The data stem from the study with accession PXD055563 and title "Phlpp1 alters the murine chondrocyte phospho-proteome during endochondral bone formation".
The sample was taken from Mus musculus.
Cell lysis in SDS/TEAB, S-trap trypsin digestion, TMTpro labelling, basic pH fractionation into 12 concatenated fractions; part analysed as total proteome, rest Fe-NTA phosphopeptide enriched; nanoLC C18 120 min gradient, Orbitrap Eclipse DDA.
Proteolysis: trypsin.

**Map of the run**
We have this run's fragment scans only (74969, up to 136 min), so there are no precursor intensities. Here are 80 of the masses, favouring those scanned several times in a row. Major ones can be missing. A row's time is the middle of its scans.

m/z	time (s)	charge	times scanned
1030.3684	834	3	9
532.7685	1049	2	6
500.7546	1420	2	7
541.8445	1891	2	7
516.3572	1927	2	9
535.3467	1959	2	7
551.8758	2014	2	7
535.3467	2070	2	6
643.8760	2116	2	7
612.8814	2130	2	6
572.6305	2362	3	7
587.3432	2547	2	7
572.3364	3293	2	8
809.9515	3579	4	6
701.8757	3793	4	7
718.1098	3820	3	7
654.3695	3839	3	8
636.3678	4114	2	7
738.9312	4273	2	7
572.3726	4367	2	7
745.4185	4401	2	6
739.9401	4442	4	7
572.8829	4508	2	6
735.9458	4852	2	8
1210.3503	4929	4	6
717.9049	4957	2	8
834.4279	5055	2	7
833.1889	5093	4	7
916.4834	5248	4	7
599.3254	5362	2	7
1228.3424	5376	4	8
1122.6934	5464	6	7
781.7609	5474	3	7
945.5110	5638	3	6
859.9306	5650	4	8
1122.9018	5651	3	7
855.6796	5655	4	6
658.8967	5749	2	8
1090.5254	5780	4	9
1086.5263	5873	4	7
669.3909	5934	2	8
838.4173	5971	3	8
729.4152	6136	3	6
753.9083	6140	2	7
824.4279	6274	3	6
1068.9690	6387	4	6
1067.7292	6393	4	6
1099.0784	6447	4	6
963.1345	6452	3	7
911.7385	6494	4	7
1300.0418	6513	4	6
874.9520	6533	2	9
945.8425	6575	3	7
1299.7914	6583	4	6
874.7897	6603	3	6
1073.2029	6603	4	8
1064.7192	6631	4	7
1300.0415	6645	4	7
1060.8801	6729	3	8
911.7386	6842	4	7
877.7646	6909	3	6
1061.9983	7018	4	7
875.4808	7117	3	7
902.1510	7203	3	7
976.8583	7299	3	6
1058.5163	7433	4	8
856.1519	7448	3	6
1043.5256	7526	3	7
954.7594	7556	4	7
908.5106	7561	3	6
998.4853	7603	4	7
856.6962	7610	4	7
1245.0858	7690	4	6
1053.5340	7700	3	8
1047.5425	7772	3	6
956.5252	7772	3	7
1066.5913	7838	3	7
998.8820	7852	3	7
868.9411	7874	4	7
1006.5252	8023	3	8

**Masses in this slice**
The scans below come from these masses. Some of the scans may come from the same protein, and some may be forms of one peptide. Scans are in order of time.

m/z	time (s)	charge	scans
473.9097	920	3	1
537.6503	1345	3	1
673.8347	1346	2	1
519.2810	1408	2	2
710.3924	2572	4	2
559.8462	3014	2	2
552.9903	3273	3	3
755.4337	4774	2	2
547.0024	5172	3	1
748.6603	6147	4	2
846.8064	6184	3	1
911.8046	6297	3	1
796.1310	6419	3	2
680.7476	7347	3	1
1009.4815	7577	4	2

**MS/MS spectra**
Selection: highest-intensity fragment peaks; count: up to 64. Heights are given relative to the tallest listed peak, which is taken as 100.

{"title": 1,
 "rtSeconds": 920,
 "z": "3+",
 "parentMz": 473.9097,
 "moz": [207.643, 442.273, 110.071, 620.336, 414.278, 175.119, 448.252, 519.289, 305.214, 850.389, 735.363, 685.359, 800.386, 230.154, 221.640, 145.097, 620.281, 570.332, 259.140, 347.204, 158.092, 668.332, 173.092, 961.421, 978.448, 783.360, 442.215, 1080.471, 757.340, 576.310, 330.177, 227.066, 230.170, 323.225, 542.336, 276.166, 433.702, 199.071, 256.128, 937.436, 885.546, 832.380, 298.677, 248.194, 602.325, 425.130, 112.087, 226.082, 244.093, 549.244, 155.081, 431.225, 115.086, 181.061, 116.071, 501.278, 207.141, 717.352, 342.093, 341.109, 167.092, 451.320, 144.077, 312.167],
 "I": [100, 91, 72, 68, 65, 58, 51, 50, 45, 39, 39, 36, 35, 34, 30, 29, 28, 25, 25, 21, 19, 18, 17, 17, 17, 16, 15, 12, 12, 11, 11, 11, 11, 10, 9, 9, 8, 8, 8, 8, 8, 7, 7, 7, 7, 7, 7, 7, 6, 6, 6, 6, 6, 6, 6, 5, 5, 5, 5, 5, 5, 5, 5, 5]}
Peptide call: [TMTpro]-HQDDTATATR (confident, 99%)
Peak identities: b_1 442.273 | imm(H) 110.071 | y_6 620.336 | a_1 414.278 | y_1 175.119 | y_4 448.252 | y_5 519.289 | tag ion 305.214 | y_8 850.389 | y_7 735.363 | b_3 685.359 | b_4 800.386 | b_1++ 221.640 | int. TA-CO 145.097 | b_2 570.332 | y_2-NH3 259.140 | y_3 347.204 | y_1-NH3 158.092 | b_3-NH3 668.332 | int. TA 173.092 | y_9-NH3 961.421 | y_9 978.448 | b_4-NH3 783.360 | b_5-H2O++ 442.215 | y_3-NH3 330.177 | a_2 542.336 | y_2 276.166 | y_8-H2O 832.380 | y_6-H2O 602.325 | imm(R-NH3) 112.087 | int. QD 244.093 | int. TA-H2O 155.081 | y_4-NH3 431.225 | y_5-H2O 501.278 | y_7-H2O 717.352

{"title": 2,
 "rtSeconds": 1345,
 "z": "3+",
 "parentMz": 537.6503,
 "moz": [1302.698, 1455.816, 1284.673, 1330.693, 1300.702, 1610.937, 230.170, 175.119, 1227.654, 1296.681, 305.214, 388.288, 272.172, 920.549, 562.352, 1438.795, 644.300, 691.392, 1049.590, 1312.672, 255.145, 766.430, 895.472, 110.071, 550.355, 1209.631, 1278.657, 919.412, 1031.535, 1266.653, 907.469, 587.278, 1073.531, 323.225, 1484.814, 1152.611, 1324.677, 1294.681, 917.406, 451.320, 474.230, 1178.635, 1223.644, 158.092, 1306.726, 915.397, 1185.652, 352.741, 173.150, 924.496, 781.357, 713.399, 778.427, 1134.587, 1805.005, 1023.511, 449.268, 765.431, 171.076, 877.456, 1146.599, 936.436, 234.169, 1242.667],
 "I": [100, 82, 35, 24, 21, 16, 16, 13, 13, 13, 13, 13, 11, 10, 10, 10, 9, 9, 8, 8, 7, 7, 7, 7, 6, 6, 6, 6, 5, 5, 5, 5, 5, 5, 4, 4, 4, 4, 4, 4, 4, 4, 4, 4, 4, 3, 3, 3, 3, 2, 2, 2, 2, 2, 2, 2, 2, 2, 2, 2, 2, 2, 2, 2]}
Peptide call: [TMTpro]-KEESEK[TMTpro]PR (possible, 60%); else K[TMTpro]EESEK[TMTpro]PR (unlikely, 30%)
Peak identities (first sequence): precursor 1610.937 | y_1 175.119 | tag ion 305.214 | y_2 272.172 | y_5 920.549 | b_2 562.352 | b_3 691.392 | y_6 1049.590 | y_2-NH3 255.145 | b_5 907.469 | y_7 1178.635 | y_1-NH3 158.092 | y_3++ 352.741 | b_4 778.427

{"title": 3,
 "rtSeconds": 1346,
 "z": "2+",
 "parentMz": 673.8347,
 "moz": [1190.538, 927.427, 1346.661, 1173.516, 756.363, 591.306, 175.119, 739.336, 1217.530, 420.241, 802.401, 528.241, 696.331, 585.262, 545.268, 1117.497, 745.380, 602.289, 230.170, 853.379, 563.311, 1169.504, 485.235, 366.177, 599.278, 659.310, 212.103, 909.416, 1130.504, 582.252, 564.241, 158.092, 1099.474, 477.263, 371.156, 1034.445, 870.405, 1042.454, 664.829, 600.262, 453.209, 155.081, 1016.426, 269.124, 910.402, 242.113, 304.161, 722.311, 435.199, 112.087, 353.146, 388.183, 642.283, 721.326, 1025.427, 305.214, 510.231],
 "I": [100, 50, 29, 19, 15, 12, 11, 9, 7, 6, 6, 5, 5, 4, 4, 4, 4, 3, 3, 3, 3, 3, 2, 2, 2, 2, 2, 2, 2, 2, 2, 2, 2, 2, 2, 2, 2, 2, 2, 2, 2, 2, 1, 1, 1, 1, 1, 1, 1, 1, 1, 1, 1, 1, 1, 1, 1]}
Peptide call: [TMTpro]-DGNPGGPGSER (confident, 99%)
Peak identities: y_10 927.427 | precursor 1346.661 | y_8 756.363 | b_3 591.306 | y_1 175.119 | y_8-NH3 739.336 | b_1 420.241 | b_6 802.401 | y_5-NH3 528.241 | y_6-NH3 585.262 | y_5 545.268 | b_5 745.380 | y_6 602.289 | y_9-NH3 853.379 | a_3 563.311 | int. PGGPG 366.177 | y_7 659.310 | int. NP 212.103 | y_10-H2O 909.416 | y_1-NH3 158.092 | b_2 477.263 | int. PGSE 371.156 | y_9 870.405 | precursor-H2O++ 664.829 | int. PGGPGS 453.209 | int. PG 155.081 | int. GNP 269.124 | y_10-NH3 910.402 | int. PGS 242.113 | y_2 304.161 | imm(R-NH3) 112.087 | y_7-NH3 642.283 | tag ion 305.214

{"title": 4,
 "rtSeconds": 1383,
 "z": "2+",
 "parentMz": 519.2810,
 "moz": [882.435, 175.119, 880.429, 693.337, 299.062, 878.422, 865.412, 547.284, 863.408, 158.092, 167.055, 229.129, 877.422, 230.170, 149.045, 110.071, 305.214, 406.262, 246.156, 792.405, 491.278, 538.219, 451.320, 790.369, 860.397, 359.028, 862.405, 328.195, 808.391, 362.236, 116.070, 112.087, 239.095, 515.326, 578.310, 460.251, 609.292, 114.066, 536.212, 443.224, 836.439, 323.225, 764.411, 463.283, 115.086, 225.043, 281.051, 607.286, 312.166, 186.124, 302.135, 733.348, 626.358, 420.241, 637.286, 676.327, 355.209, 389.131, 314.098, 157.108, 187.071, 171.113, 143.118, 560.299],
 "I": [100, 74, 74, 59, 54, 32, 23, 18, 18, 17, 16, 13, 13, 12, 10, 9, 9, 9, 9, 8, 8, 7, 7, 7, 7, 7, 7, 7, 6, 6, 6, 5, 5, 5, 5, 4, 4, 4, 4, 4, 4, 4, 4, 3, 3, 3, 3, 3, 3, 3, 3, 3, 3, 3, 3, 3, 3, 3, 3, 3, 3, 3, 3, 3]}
Peptide call: [TMTpro]-GESDVAR (confident, 99%)
Peak identities: y_1 175.119 | b_4 693.337 | y_5 547.284 | y_1-NH3 158.092 | y_2-NH3 229.129 | tag ion 305.214 | y_2 246.156 | b_5 792.405 | b_2 491.278 | y_3-NH3 328.195 | b_1 362.236 | imm(R-NH3) 112.087 | b_3 578.310 | y_4 460.251 | y_4-NH3 443.224 | a_5 764.411 | a_2 463.283 | int. SDV 302.135 | y_6 676.327 | y_1-H2O 157.108 | b_3-H2O 560.299

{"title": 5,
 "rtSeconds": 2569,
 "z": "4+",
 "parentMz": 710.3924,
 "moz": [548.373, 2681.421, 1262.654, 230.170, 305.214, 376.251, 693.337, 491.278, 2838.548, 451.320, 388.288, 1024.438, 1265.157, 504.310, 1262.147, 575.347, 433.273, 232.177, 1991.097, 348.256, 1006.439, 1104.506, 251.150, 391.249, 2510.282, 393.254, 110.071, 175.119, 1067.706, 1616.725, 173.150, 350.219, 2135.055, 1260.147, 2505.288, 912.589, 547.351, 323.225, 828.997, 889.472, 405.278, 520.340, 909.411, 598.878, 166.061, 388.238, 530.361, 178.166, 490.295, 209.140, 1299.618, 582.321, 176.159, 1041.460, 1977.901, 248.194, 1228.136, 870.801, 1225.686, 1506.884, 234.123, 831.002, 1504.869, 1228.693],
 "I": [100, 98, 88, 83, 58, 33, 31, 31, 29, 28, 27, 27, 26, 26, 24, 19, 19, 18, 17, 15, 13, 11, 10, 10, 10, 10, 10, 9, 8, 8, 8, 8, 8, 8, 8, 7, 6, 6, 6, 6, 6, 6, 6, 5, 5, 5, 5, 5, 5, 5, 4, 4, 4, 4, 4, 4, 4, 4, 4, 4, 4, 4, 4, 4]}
Peptide call: [TMTpro]-ADSDSEDK[TMTpro]GEESK[TMTpro]PK[TMTpro] (confident, 99%)
Peak identities: y_2 548.373 | tag ion 305.214 | b_1 376.251 | b_4 693.337 | b_2 491.278 | precursor 2838.548 | y_1 451.320 | b_7 1024.438 | a_1 348.256 | y_4 1067.706 | b_6 909.411 | y_5++ 598.878 | y_2-H2O 530.361

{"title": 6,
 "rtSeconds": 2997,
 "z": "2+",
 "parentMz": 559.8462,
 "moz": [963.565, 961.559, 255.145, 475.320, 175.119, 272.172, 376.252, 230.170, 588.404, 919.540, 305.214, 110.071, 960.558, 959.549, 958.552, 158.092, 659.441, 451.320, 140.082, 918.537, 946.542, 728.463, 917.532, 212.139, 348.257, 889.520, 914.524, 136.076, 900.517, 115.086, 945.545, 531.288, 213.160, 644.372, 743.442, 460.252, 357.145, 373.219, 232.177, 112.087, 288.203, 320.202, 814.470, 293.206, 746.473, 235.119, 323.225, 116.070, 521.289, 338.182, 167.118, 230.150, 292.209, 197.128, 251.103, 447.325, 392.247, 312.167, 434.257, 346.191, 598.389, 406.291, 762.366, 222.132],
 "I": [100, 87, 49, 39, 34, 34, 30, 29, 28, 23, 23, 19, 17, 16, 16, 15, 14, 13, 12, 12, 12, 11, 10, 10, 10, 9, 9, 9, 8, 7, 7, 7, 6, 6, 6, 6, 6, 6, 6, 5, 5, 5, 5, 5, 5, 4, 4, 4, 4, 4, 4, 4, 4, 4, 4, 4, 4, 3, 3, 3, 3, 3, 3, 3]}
Peptide call: [TMTpro]-AVLASTPR (confident, 99%)
Peak identities: y_2-NH3 255.145 | b_2 475.320 | y_1 175.119 | y_2 272.172 | b_1 376.252 | b_3 588.404 | tag ion 305.214 | y_1-NH3 158.092 | b_4 659.441 | b_5-H2O 728.463 | a_1 348.257 | y_5 531.288 | y_6 644.372 | y_7 743.442 | y_4 460.252 | y_3 373.219 | imm(R-NH3) 112.087 | b_5 746.473 | a_2 447.325

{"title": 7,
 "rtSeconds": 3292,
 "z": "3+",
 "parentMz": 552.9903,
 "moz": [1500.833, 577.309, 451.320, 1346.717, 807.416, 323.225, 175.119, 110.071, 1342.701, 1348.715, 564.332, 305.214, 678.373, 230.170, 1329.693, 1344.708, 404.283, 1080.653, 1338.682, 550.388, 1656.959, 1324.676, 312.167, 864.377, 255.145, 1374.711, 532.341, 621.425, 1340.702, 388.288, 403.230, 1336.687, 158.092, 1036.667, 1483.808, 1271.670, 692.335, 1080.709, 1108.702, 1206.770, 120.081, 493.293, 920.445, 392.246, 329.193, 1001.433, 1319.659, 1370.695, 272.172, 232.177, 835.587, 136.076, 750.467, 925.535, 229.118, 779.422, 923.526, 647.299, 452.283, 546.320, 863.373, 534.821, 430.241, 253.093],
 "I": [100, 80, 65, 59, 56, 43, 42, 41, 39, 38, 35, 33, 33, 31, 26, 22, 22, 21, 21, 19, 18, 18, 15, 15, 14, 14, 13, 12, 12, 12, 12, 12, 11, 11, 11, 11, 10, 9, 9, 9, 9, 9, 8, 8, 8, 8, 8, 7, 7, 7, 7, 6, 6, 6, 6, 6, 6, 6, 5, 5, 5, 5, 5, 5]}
Peptide call: [TMTpro]-K[TMTpro]VEDFTGPR (confident, 99%)
Peak identities: y_5 577.309 | y_1 175.119 | tag ion 305.214 | b_4 1080.653 | precursor 1656.959 | y_3-NH3 312.167 | y_2-NH3 255.145 | y_1-NH3 158.092 | y_6 692.335 | imm(F) 120.081 | y_8 920.445 | y_3 329.193 | y_2 272.172 | y_4 430.241

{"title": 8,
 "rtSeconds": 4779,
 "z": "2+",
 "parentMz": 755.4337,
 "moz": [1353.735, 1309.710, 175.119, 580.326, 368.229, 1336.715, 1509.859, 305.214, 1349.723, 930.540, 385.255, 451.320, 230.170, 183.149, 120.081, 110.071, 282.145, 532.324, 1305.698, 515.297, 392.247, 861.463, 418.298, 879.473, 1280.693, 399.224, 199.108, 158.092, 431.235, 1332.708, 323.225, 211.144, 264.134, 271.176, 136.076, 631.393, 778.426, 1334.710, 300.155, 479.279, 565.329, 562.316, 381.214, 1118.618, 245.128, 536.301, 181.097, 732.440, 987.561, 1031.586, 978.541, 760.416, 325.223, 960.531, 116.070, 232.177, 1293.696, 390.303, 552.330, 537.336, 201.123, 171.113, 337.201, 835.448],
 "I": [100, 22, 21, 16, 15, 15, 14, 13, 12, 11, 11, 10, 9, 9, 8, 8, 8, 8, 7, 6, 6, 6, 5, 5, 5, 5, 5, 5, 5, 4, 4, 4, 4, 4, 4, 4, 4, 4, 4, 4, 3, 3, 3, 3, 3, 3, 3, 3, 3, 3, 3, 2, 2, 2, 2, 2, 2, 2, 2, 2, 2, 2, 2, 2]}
Peptide call: [TMTpro]-SSTPTTVFPIR (confident, 99%)
Peak identities: y_1 175.119 | b_3 580.326 | y_3-NH3 368.229 | precursor 1509.859 | tag ion 305.214 | y_8 930.540 | y_3 385.255 | imm(F) 120.081 | int. TPT-H2O 282.145 | y_4 532.324 | y_4-NH3 515.297 | b_1 392.247 | b_6-H2O 861.463 | b_6 879.473 | int. PTTV 399.224 | y_1-NH3 158.092 | y_2-NH3 271.176 | y_5 631.393 | b_5 778.426 | int. TPT 300.155 | b_2 479.279 | b_3-H2O 562.316 | y_10 1118.618 | y_6 732.440 | y_9 1031.586 | b_7 978.541 | b_5-H2O 760.416 | b_7-H2O 960.531 | a_3 552.330

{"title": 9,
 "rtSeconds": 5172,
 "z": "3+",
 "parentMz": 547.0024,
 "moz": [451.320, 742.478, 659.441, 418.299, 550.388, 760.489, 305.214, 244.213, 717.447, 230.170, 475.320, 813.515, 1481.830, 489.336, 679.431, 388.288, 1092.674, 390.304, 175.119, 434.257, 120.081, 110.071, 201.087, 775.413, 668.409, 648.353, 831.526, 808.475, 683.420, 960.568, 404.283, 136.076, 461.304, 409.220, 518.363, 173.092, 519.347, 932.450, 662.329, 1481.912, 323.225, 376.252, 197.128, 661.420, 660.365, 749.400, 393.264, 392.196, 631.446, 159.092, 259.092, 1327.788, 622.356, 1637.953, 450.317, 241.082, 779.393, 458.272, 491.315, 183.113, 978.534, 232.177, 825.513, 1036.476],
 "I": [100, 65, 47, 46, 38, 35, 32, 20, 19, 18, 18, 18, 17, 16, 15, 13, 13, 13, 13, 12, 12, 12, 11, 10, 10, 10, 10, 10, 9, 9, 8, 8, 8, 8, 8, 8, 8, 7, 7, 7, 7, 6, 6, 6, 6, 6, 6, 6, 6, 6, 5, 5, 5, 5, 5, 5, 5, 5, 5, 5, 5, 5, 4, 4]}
Peptide call: [TMTpro]-LGALTAEEVK[TMTpro] (confident, 99%)
Peak identities: y_1 451.320 | b_5-H2O 742.478 | b_4 659.441 | b_1 418.299 | y_2 550.388 | b_5 760.489 | tag ion 305.214 | b_2 475.320 | b_6-H2O 813.515 | y_3 679.431 | a_1 390.304 | int. AE 201.087 | b_6 831.526 | y_4 808.475 | b_7 960.568 | a_3 518.363 | int. TA 173.092 | y_3-H2O 661.420 | a_4 631.446 | int. EE 259.092 | int. EE-H2O 241.082

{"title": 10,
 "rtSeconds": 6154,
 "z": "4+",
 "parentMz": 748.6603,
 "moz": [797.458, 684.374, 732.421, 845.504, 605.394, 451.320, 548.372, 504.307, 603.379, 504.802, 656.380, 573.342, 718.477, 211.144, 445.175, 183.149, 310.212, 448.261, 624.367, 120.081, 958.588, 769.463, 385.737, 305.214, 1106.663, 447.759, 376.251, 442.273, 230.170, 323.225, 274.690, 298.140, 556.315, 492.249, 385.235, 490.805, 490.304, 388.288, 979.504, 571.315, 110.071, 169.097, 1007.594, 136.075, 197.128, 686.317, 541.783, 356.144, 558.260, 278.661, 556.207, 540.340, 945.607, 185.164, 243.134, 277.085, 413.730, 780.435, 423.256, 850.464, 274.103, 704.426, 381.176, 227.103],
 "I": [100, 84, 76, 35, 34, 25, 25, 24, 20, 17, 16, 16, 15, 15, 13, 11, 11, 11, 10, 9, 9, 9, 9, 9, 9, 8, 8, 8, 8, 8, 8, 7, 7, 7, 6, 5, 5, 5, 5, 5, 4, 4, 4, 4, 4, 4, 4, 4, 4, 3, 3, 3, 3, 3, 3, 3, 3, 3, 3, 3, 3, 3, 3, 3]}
Peptide call: [TMTpro]-AQVEIITDGEEPAEM[Oxidation]IQVLGPK[TMTpro] (probable, 85%); else [TMTpro]-AQVEIITDGEEP[Oxidation]AEMIQVLGPK[TMTpro] (unlikely, 15%)
Peak identities (first sequence): b_4 732.421 | b_5 845.504 | y_3 605.394 | y_1 451.320 | y_2 548.372 | b_2 504.307 | b_3 603.379 | y_4 718.477 | int. PAEM[Oxidation] 445.175 | b_6 958.588 | tag ion 305.214 | b_1 376.251 | y_2++ 274.690 | int. EPA 298.140 | int. PAEM[Oxidation]IQ 686.317 | int. EEP 356.144 | int. PAEM[Oxidation]I 558.260 | y_6 945.607 | int. TDG 274.103 | a_4 704.426

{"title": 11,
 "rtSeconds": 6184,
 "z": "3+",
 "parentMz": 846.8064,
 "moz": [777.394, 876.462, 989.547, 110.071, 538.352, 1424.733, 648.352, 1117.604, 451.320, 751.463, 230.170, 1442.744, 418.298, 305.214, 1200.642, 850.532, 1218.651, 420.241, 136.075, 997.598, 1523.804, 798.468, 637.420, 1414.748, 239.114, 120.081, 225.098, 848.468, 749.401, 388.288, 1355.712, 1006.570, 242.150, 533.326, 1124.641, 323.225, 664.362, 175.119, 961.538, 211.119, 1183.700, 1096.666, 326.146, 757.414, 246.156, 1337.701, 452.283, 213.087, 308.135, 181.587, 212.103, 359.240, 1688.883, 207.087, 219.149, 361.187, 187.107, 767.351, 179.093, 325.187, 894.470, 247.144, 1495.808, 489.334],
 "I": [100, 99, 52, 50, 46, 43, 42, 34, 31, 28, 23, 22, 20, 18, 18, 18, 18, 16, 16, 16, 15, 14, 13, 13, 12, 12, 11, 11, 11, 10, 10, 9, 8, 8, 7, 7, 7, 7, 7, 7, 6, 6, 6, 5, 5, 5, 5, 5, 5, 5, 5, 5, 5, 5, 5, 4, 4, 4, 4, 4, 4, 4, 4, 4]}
Peptide call: [TMTpro]-DLDEVLQTHSVFVNVSK[TMTpro] (confident, 99%)
Peak identities: b_4 777.394 | b_5 876.462 | b_6 989.547 | imm(H) 110.071 | y_2 538.352 | b_10-H2O 1424.733 | b_3 648.352 | b_7 1117.604 | y_1 451.320 | y_4 751.463 | b_10 1442.744 | tag ion 305.214 | b_8-H2O 1200.642 | y_5 850.532 | b_8 1218.651 | b_1 420.241 | y_6 997.598 | b_11-H2O 1523.804 | y_3 637.420 | a_10 1414.748 | int. TH 239.114 | imm(F) 120.081 | int. HS 225.098 | a_5 848.468 | a_4 749.401 | b_9 1355.712 | int. LQ 242.150 | b_2 533.326 | int. TH-CO 211.119 | y_8 1183.700 | y_7 1096.666 | int. THS 326.146 | b_9-H2O 1337.701 | int. THS-H2O 308.135 | b_12 1688.883 | int. HS-H2O 207.087 | int. VF-CO 219.149 | int. FVN 361.187 | int. SV 187.107 | b_13++ 894.470 | int. VF 247.144

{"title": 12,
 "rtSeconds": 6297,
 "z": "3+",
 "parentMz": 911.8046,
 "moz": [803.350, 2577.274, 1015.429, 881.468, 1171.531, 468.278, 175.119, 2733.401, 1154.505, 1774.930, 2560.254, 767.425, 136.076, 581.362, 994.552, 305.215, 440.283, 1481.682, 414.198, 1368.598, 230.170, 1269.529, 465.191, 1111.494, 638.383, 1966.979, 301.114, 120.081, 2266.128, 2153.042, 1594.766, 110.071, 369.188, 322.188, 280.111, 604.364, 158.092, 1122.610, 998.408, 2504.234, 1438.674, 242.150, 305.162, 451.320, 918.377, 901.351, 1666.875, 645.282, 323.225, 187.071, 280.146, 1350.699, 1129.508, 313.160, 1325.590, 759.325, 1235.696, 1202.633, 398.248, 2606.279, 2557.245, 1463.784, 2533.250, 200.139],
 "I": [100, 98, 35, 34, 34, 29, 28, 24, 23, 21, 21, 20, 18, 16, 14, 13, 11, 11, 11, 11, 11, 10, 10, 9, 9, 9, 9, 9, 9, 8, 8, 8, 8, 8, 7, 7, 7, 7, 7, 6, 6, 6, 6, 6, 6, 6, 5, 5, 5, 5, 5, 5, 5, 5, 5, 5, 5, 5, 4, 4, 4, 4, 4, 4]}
Peptide call: [TMTpro]-YIGENLQLLVDRPDGTYC[Carbamidomethyl]FR (confident, 99%)
Peak identities: y_6 803.350 | y_8 1015.429 | b_5 881.468 | y_9 1171.531 | b_1 468.278 | y_1 175.119 | precursor 2733.401 | y_9-NH3 1154.505 | b_4 767.425 | imm(Y) 136.076 | b_2 581.362 | b_6 994.552 | tag ion 305.215 | a_1 440.283 | y_12-NH3 1481.682 | int. IGEN 414.198 | y_11-NH3 1368.598 | y_10-NH3 1269.529 | y_3-NH3 465.191 | b_3 638.383 | y_16 1966.979 | int. GEN 301.114 | imm(F) 120.081 | y_19 2266.128 | y_18 2153.042 | y_13-NH3 1594.766 | int. DRP 369.188 | y_2 322.188 | y_1-NH3 158.092 | b_7 1122.610 | y_8-NH3 998.408 | int. LQ 242.150 | y_2-NH3 305.162 | y_7 918.377 | y_7-NH3 901.351 | y_4 645.282 | int. GE 187.071 | b_8 1235.696

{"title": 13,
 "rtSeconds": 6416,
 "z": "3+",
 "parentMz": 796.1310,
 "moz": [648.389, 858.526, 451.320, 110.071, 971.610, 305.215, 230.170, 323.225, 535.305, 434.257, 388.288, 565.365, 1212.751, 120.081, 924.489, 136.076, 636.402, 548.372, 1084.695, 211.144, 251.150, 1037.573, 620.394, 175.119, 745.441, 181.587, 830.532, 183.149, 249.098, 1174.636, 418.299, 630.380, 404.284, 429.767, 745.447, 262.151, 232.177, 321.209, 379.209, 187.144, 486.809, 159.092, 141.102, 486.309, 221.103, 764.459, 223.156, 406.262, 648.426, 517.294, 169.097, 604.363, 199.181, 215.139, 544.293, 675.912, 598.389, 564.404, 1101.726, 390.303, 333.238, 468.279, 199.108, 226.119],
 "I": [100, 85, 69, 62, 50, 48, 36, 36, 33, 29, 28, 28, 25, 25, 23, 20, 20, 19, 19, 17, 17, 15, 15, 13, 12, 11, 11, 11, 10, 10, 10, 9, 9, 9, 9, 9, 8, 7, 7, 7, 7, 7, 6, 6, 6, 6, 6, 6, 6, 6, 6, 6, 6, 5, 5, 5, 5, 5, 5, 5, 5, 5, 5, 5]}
Peptide call: [TMTpro]-ETLPLLLQHLC[Carbamidomethyl]QANK[TMTpro] (confident, 99%)
Peak identities: b_3 648.389 | b_5 858.526 | y_1 451.320 | imm(H) 110.071 | b_6 971.610 | tag ion 305.215 | b_2 535.305 | b_1 434.257 | y_2 565.365 | b_8 1212.751 | y_5 924.489 | y_3 636.402 | b_7 1084.695 | int. LP 211.144 | int. HL 251.150 | y_6 1037.573 | a_3 620.394 | b_4 745.441 | a_5 830.532 | int. LP-CO 183.149 | y_7 1174.636 | b_3-H2O 630.380 | int. LQH 379.209 | int. TL-CO 187.144 | y_4 764.459 | int. HL-CO 223.156 | a_1 406.262 | b_2-H2O 517.294 | int. TL 215.139

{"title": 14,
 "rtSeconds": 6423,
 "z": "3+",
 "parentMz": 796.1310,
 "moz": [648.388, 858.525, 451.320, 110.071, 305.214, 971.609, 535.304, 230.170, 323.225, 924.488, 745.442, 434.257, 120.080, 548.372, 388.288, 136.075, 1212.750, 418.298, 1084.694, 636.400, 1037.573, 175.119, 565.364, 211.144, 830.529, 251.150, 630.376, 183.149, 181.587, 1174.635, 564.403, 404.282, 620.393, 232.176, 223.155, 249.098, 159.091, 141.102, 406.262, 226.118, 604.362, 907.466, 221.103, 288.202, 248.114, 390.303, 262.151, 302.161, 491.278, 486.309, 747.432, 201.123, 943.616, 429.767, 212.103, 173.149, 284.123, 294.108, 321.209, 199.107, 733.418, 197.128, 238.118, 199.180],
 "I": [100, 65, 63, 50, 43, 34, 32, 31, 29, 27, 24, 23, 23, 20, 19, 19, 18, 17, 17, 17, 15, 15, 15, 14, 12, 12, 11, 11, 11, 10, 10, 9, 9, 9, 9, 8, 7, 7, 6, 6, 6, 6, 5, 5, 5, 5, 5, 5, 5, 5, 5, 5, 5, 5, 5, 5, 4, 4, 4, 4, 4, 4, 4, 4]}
The same precursor as scan 13 and at about the same time. Shared peaks include scan 13's b_7, b_8, y_1, y_2, y_3, y_5, y_6 and y_7.
Peptide call: [TMTpro]-ETLPLLLQHLC[Carbamidomethyl]QANK[TMTpro] (confident, 99%)
Peak identities: b_3 648.388 | b_5 858.525 | y_1 451.320 | imm(H) 110.071 | tag ion 305.214 | b_6 971.609 | b_2 535.304 | y_5 924.488 | b_4 745.442 | b_1 434.257 | b_8 1212.750 | b_7 1084.694 | y_3 636.400 | y_6 1037.573 | y_2 565.364 | int. LP 211.144 | a_5 830.529 | int. HL 251.150 | b_3-H2O 630.376 | int. LP-CO 183.149 | y_7 1174.635 | a_3 620.393 | int. HL-CO 223.155 | a_1 406.262 | y_5-NH3 907.466 | y_4-NH3 747.432 | a_6 943.616

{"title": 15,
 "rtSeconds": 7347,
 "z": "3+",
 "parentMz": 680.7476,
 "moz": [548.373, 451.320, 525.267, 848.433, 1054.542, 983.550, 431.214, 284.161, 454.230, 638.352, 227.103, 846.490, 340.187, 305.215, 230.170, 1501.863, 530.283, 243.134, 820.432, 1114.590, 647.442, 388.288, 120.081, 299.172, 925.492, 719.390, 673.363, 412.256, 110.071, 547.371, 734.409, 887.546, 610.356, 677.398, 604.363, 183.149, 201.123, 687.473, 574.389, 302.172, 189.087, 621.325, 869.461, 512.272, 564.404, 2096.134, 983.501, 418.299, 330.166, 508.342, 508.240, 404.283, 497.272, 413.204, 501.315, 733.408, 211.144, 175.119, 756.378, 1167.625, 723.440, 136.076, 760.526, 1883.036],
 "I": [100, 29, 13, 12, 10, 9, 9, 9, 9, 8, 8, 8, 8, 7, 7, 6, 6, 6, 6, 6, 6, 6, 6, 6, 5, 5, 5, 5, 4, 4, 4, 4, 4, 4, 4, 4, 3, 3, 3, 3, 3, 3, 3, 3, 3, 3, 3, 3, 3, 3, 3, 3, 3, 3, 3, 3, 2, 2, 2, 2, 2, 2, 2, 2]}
Peptide call: TSLEVPEINALLLVPK[TMTpro] (confident, 99%)
Peak identities: y_2 548.373 | y_1 451.320 | int. PEINA 525.267 | b_10 1054.542 | b_4 431.214 | b_3-H2O 284.161 | int. PEIN 454.230 | int. PEINAL 638.352 | int. PE 227.103 | int. PEI 340.187 | tag ion 305.215 | b_5 530.283 | int. LE 243.134 | y_3 647.442 | int. INA 299.172 | int. INAL 412.256 | int. SL 201.123 | b_3 302.172 | b_2 189.087 | b_8 869.461 | b_5-H2O 512.272 | b_9 983.501 | int. SLE 330.166 | b_4-H2O 413.204 | b_7 756.378 | b_11 1167.625 | y_4 760.526

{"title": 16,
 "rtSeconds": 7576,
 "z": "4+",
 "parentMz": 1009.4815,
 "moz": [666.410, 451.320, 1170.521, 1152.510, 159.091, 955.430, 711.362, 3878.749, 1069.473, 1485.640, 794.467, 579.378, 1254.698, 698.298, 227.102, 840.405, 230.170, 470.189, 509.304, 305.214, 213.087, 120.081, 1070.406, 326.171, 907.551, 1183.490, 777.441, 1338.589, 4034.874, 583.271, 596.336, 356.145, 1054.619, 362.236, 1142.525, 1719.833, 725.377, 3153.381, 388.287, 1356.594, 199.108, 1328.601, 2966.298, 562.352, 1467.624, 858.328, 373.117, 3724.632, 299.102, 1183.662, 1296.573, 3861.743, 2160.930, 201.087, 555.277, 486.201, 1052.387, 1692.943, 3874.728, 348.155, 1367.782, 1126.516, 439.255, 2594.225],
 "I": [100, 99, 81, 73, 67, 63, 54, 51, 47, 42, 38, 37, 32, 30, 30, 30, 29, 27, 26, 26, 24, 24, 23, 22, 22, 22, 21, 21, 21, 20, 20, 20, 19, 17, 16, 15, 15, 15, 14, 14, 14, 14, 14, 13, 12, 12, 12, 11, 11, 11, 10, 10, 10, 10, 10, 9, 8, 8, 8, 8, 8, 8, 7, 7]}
Peptide call: [TMTpro]-GFSDEDNTWEPEENLDC[Carbamidomethyl]PDLIAEFLQSQK[TMTpro] (confident, 99%)
Peak identities: y_3 666.410 | y_1 451.320 | b_8 1170.521 | b_8-H2O 1152.510 | imm(W) 159.091 | b_6 955.430 | b_4 711.362 | b_7 1069.473 | b_10 1485.640 | y_4 794.467 | y_2 579.378 | y_8 1254.698 | int. PEENLD 698.298 | int. EP 227.102 | b_5 840.405 | int. PEEN 470.189 | b_2 509.304 | tag ion 305.214 | int. PD 213.087 | imm(F) 120.081 | int. PDL 326.171 | y_5 907.551 | y_4-NH3 777.441 | b_9-H2O 1338.589 | int. PEENL 583.271 | b_3 596.336 | int. EPE 356.145 | y_6 1054.619 | b_1 362.236 | a_8 1142.525 | b_9 1356.594 | int. EP-CO 199.108 | a_9 1328.601 | y_2-NH3 562.352 | b_10-H2O 1467.624 | int. DC[Carbamidomethyl]P 373.117 | y_7 1183.662 | int. AE 201.087 | int. LDC[Carbamidomethyl]P 486.201 | y_12 1692.943 | int. AEF 348.155 | y_9 1367.782 | int. PDLI 439.255

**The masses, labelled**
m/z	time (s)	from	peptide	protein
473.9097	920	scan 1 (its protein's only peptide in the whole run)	[TMTpro]-HQDDTATATR	Cc2d1a (rests on one peptide)
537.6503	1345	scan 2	[TMTpro]-KEESEK[TMTpro]PR (site uncertain)	Cbx1
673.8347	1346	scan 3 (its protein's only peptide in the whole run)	[TMTpro]-DGNPGGPGSER	Tssc4 (rests on one peptide)
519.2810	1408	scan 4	[TMTpro]-GESDVAR	Mms19
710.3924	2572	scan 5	[TMTpro]-ADSDSEDK[TMTpro]GEESK[TMTpro]PK[TMTpro]	Cbx1
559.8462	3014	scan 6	[TMTpro]-AVLASTPR	Mms19
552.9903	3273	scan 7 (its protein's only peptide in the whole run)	[TMTpro]-K[TMTpro]VEDFTGPR	Arxes1 (rests on one peptide)
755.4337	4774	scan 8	[TMTpro]-SSTPTTVFPIR	Thoc6
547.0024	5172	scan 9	[TMTpro]-LGALTAEEVK[TMTpro]	Krr1
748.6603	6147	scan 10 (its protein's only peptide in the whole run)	[TMTpro]-AQVEIITDGEEPAEM[Oxidation]IQVLGPK[TMTpro] (site uncertain)	Capg (rests on one peptide)
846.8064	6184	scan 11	[TMTpro]-DLDEVLQTHSVFVNVSK[TMTpro]	Sbds
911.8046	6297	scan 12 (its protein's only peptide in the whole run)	[TMTpro]-YIGENLQLLVDRPDGTYC[Carbamidomethyl]FR	Nip7 (rests on one peptide)
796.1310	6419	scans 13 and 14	[TMTpro]-ETLPLLLQHLC[Carbamidomethyl]QANK[TMTpro]	Mms19
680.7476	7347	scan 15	TSLEVPEINALLLVPK[TMTpro]	Thoc6
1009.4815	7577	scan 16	[TMTpro]-GFSDEDNTWEPEENLDC[Carbamidomethyl]PDLIAEFLQSQK[TMTpro]	Cbx1

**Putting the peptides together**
- Scans 2, 5 and 16: 3 peptides of Chromobox protein homolog 1 (Cbx1, P83917). These scans cover residues 44-72, 87-101 and 104-111 of its 185 residues.
- Scans 4, 6, 13 and 14: 3 peptides of MMS19 nucleotide excision repair protein homolog (Mms19, Q9D071). These scans cover residues 248-255, 537-543 and 572-586 of its 1031 residues.
- Scans 8 and 15: 2 peptides of THO complex subunit 6 homolog (Thoc6, Q5U4D9). These scans cover residues 122-137 and 248-258 of its 341 residues.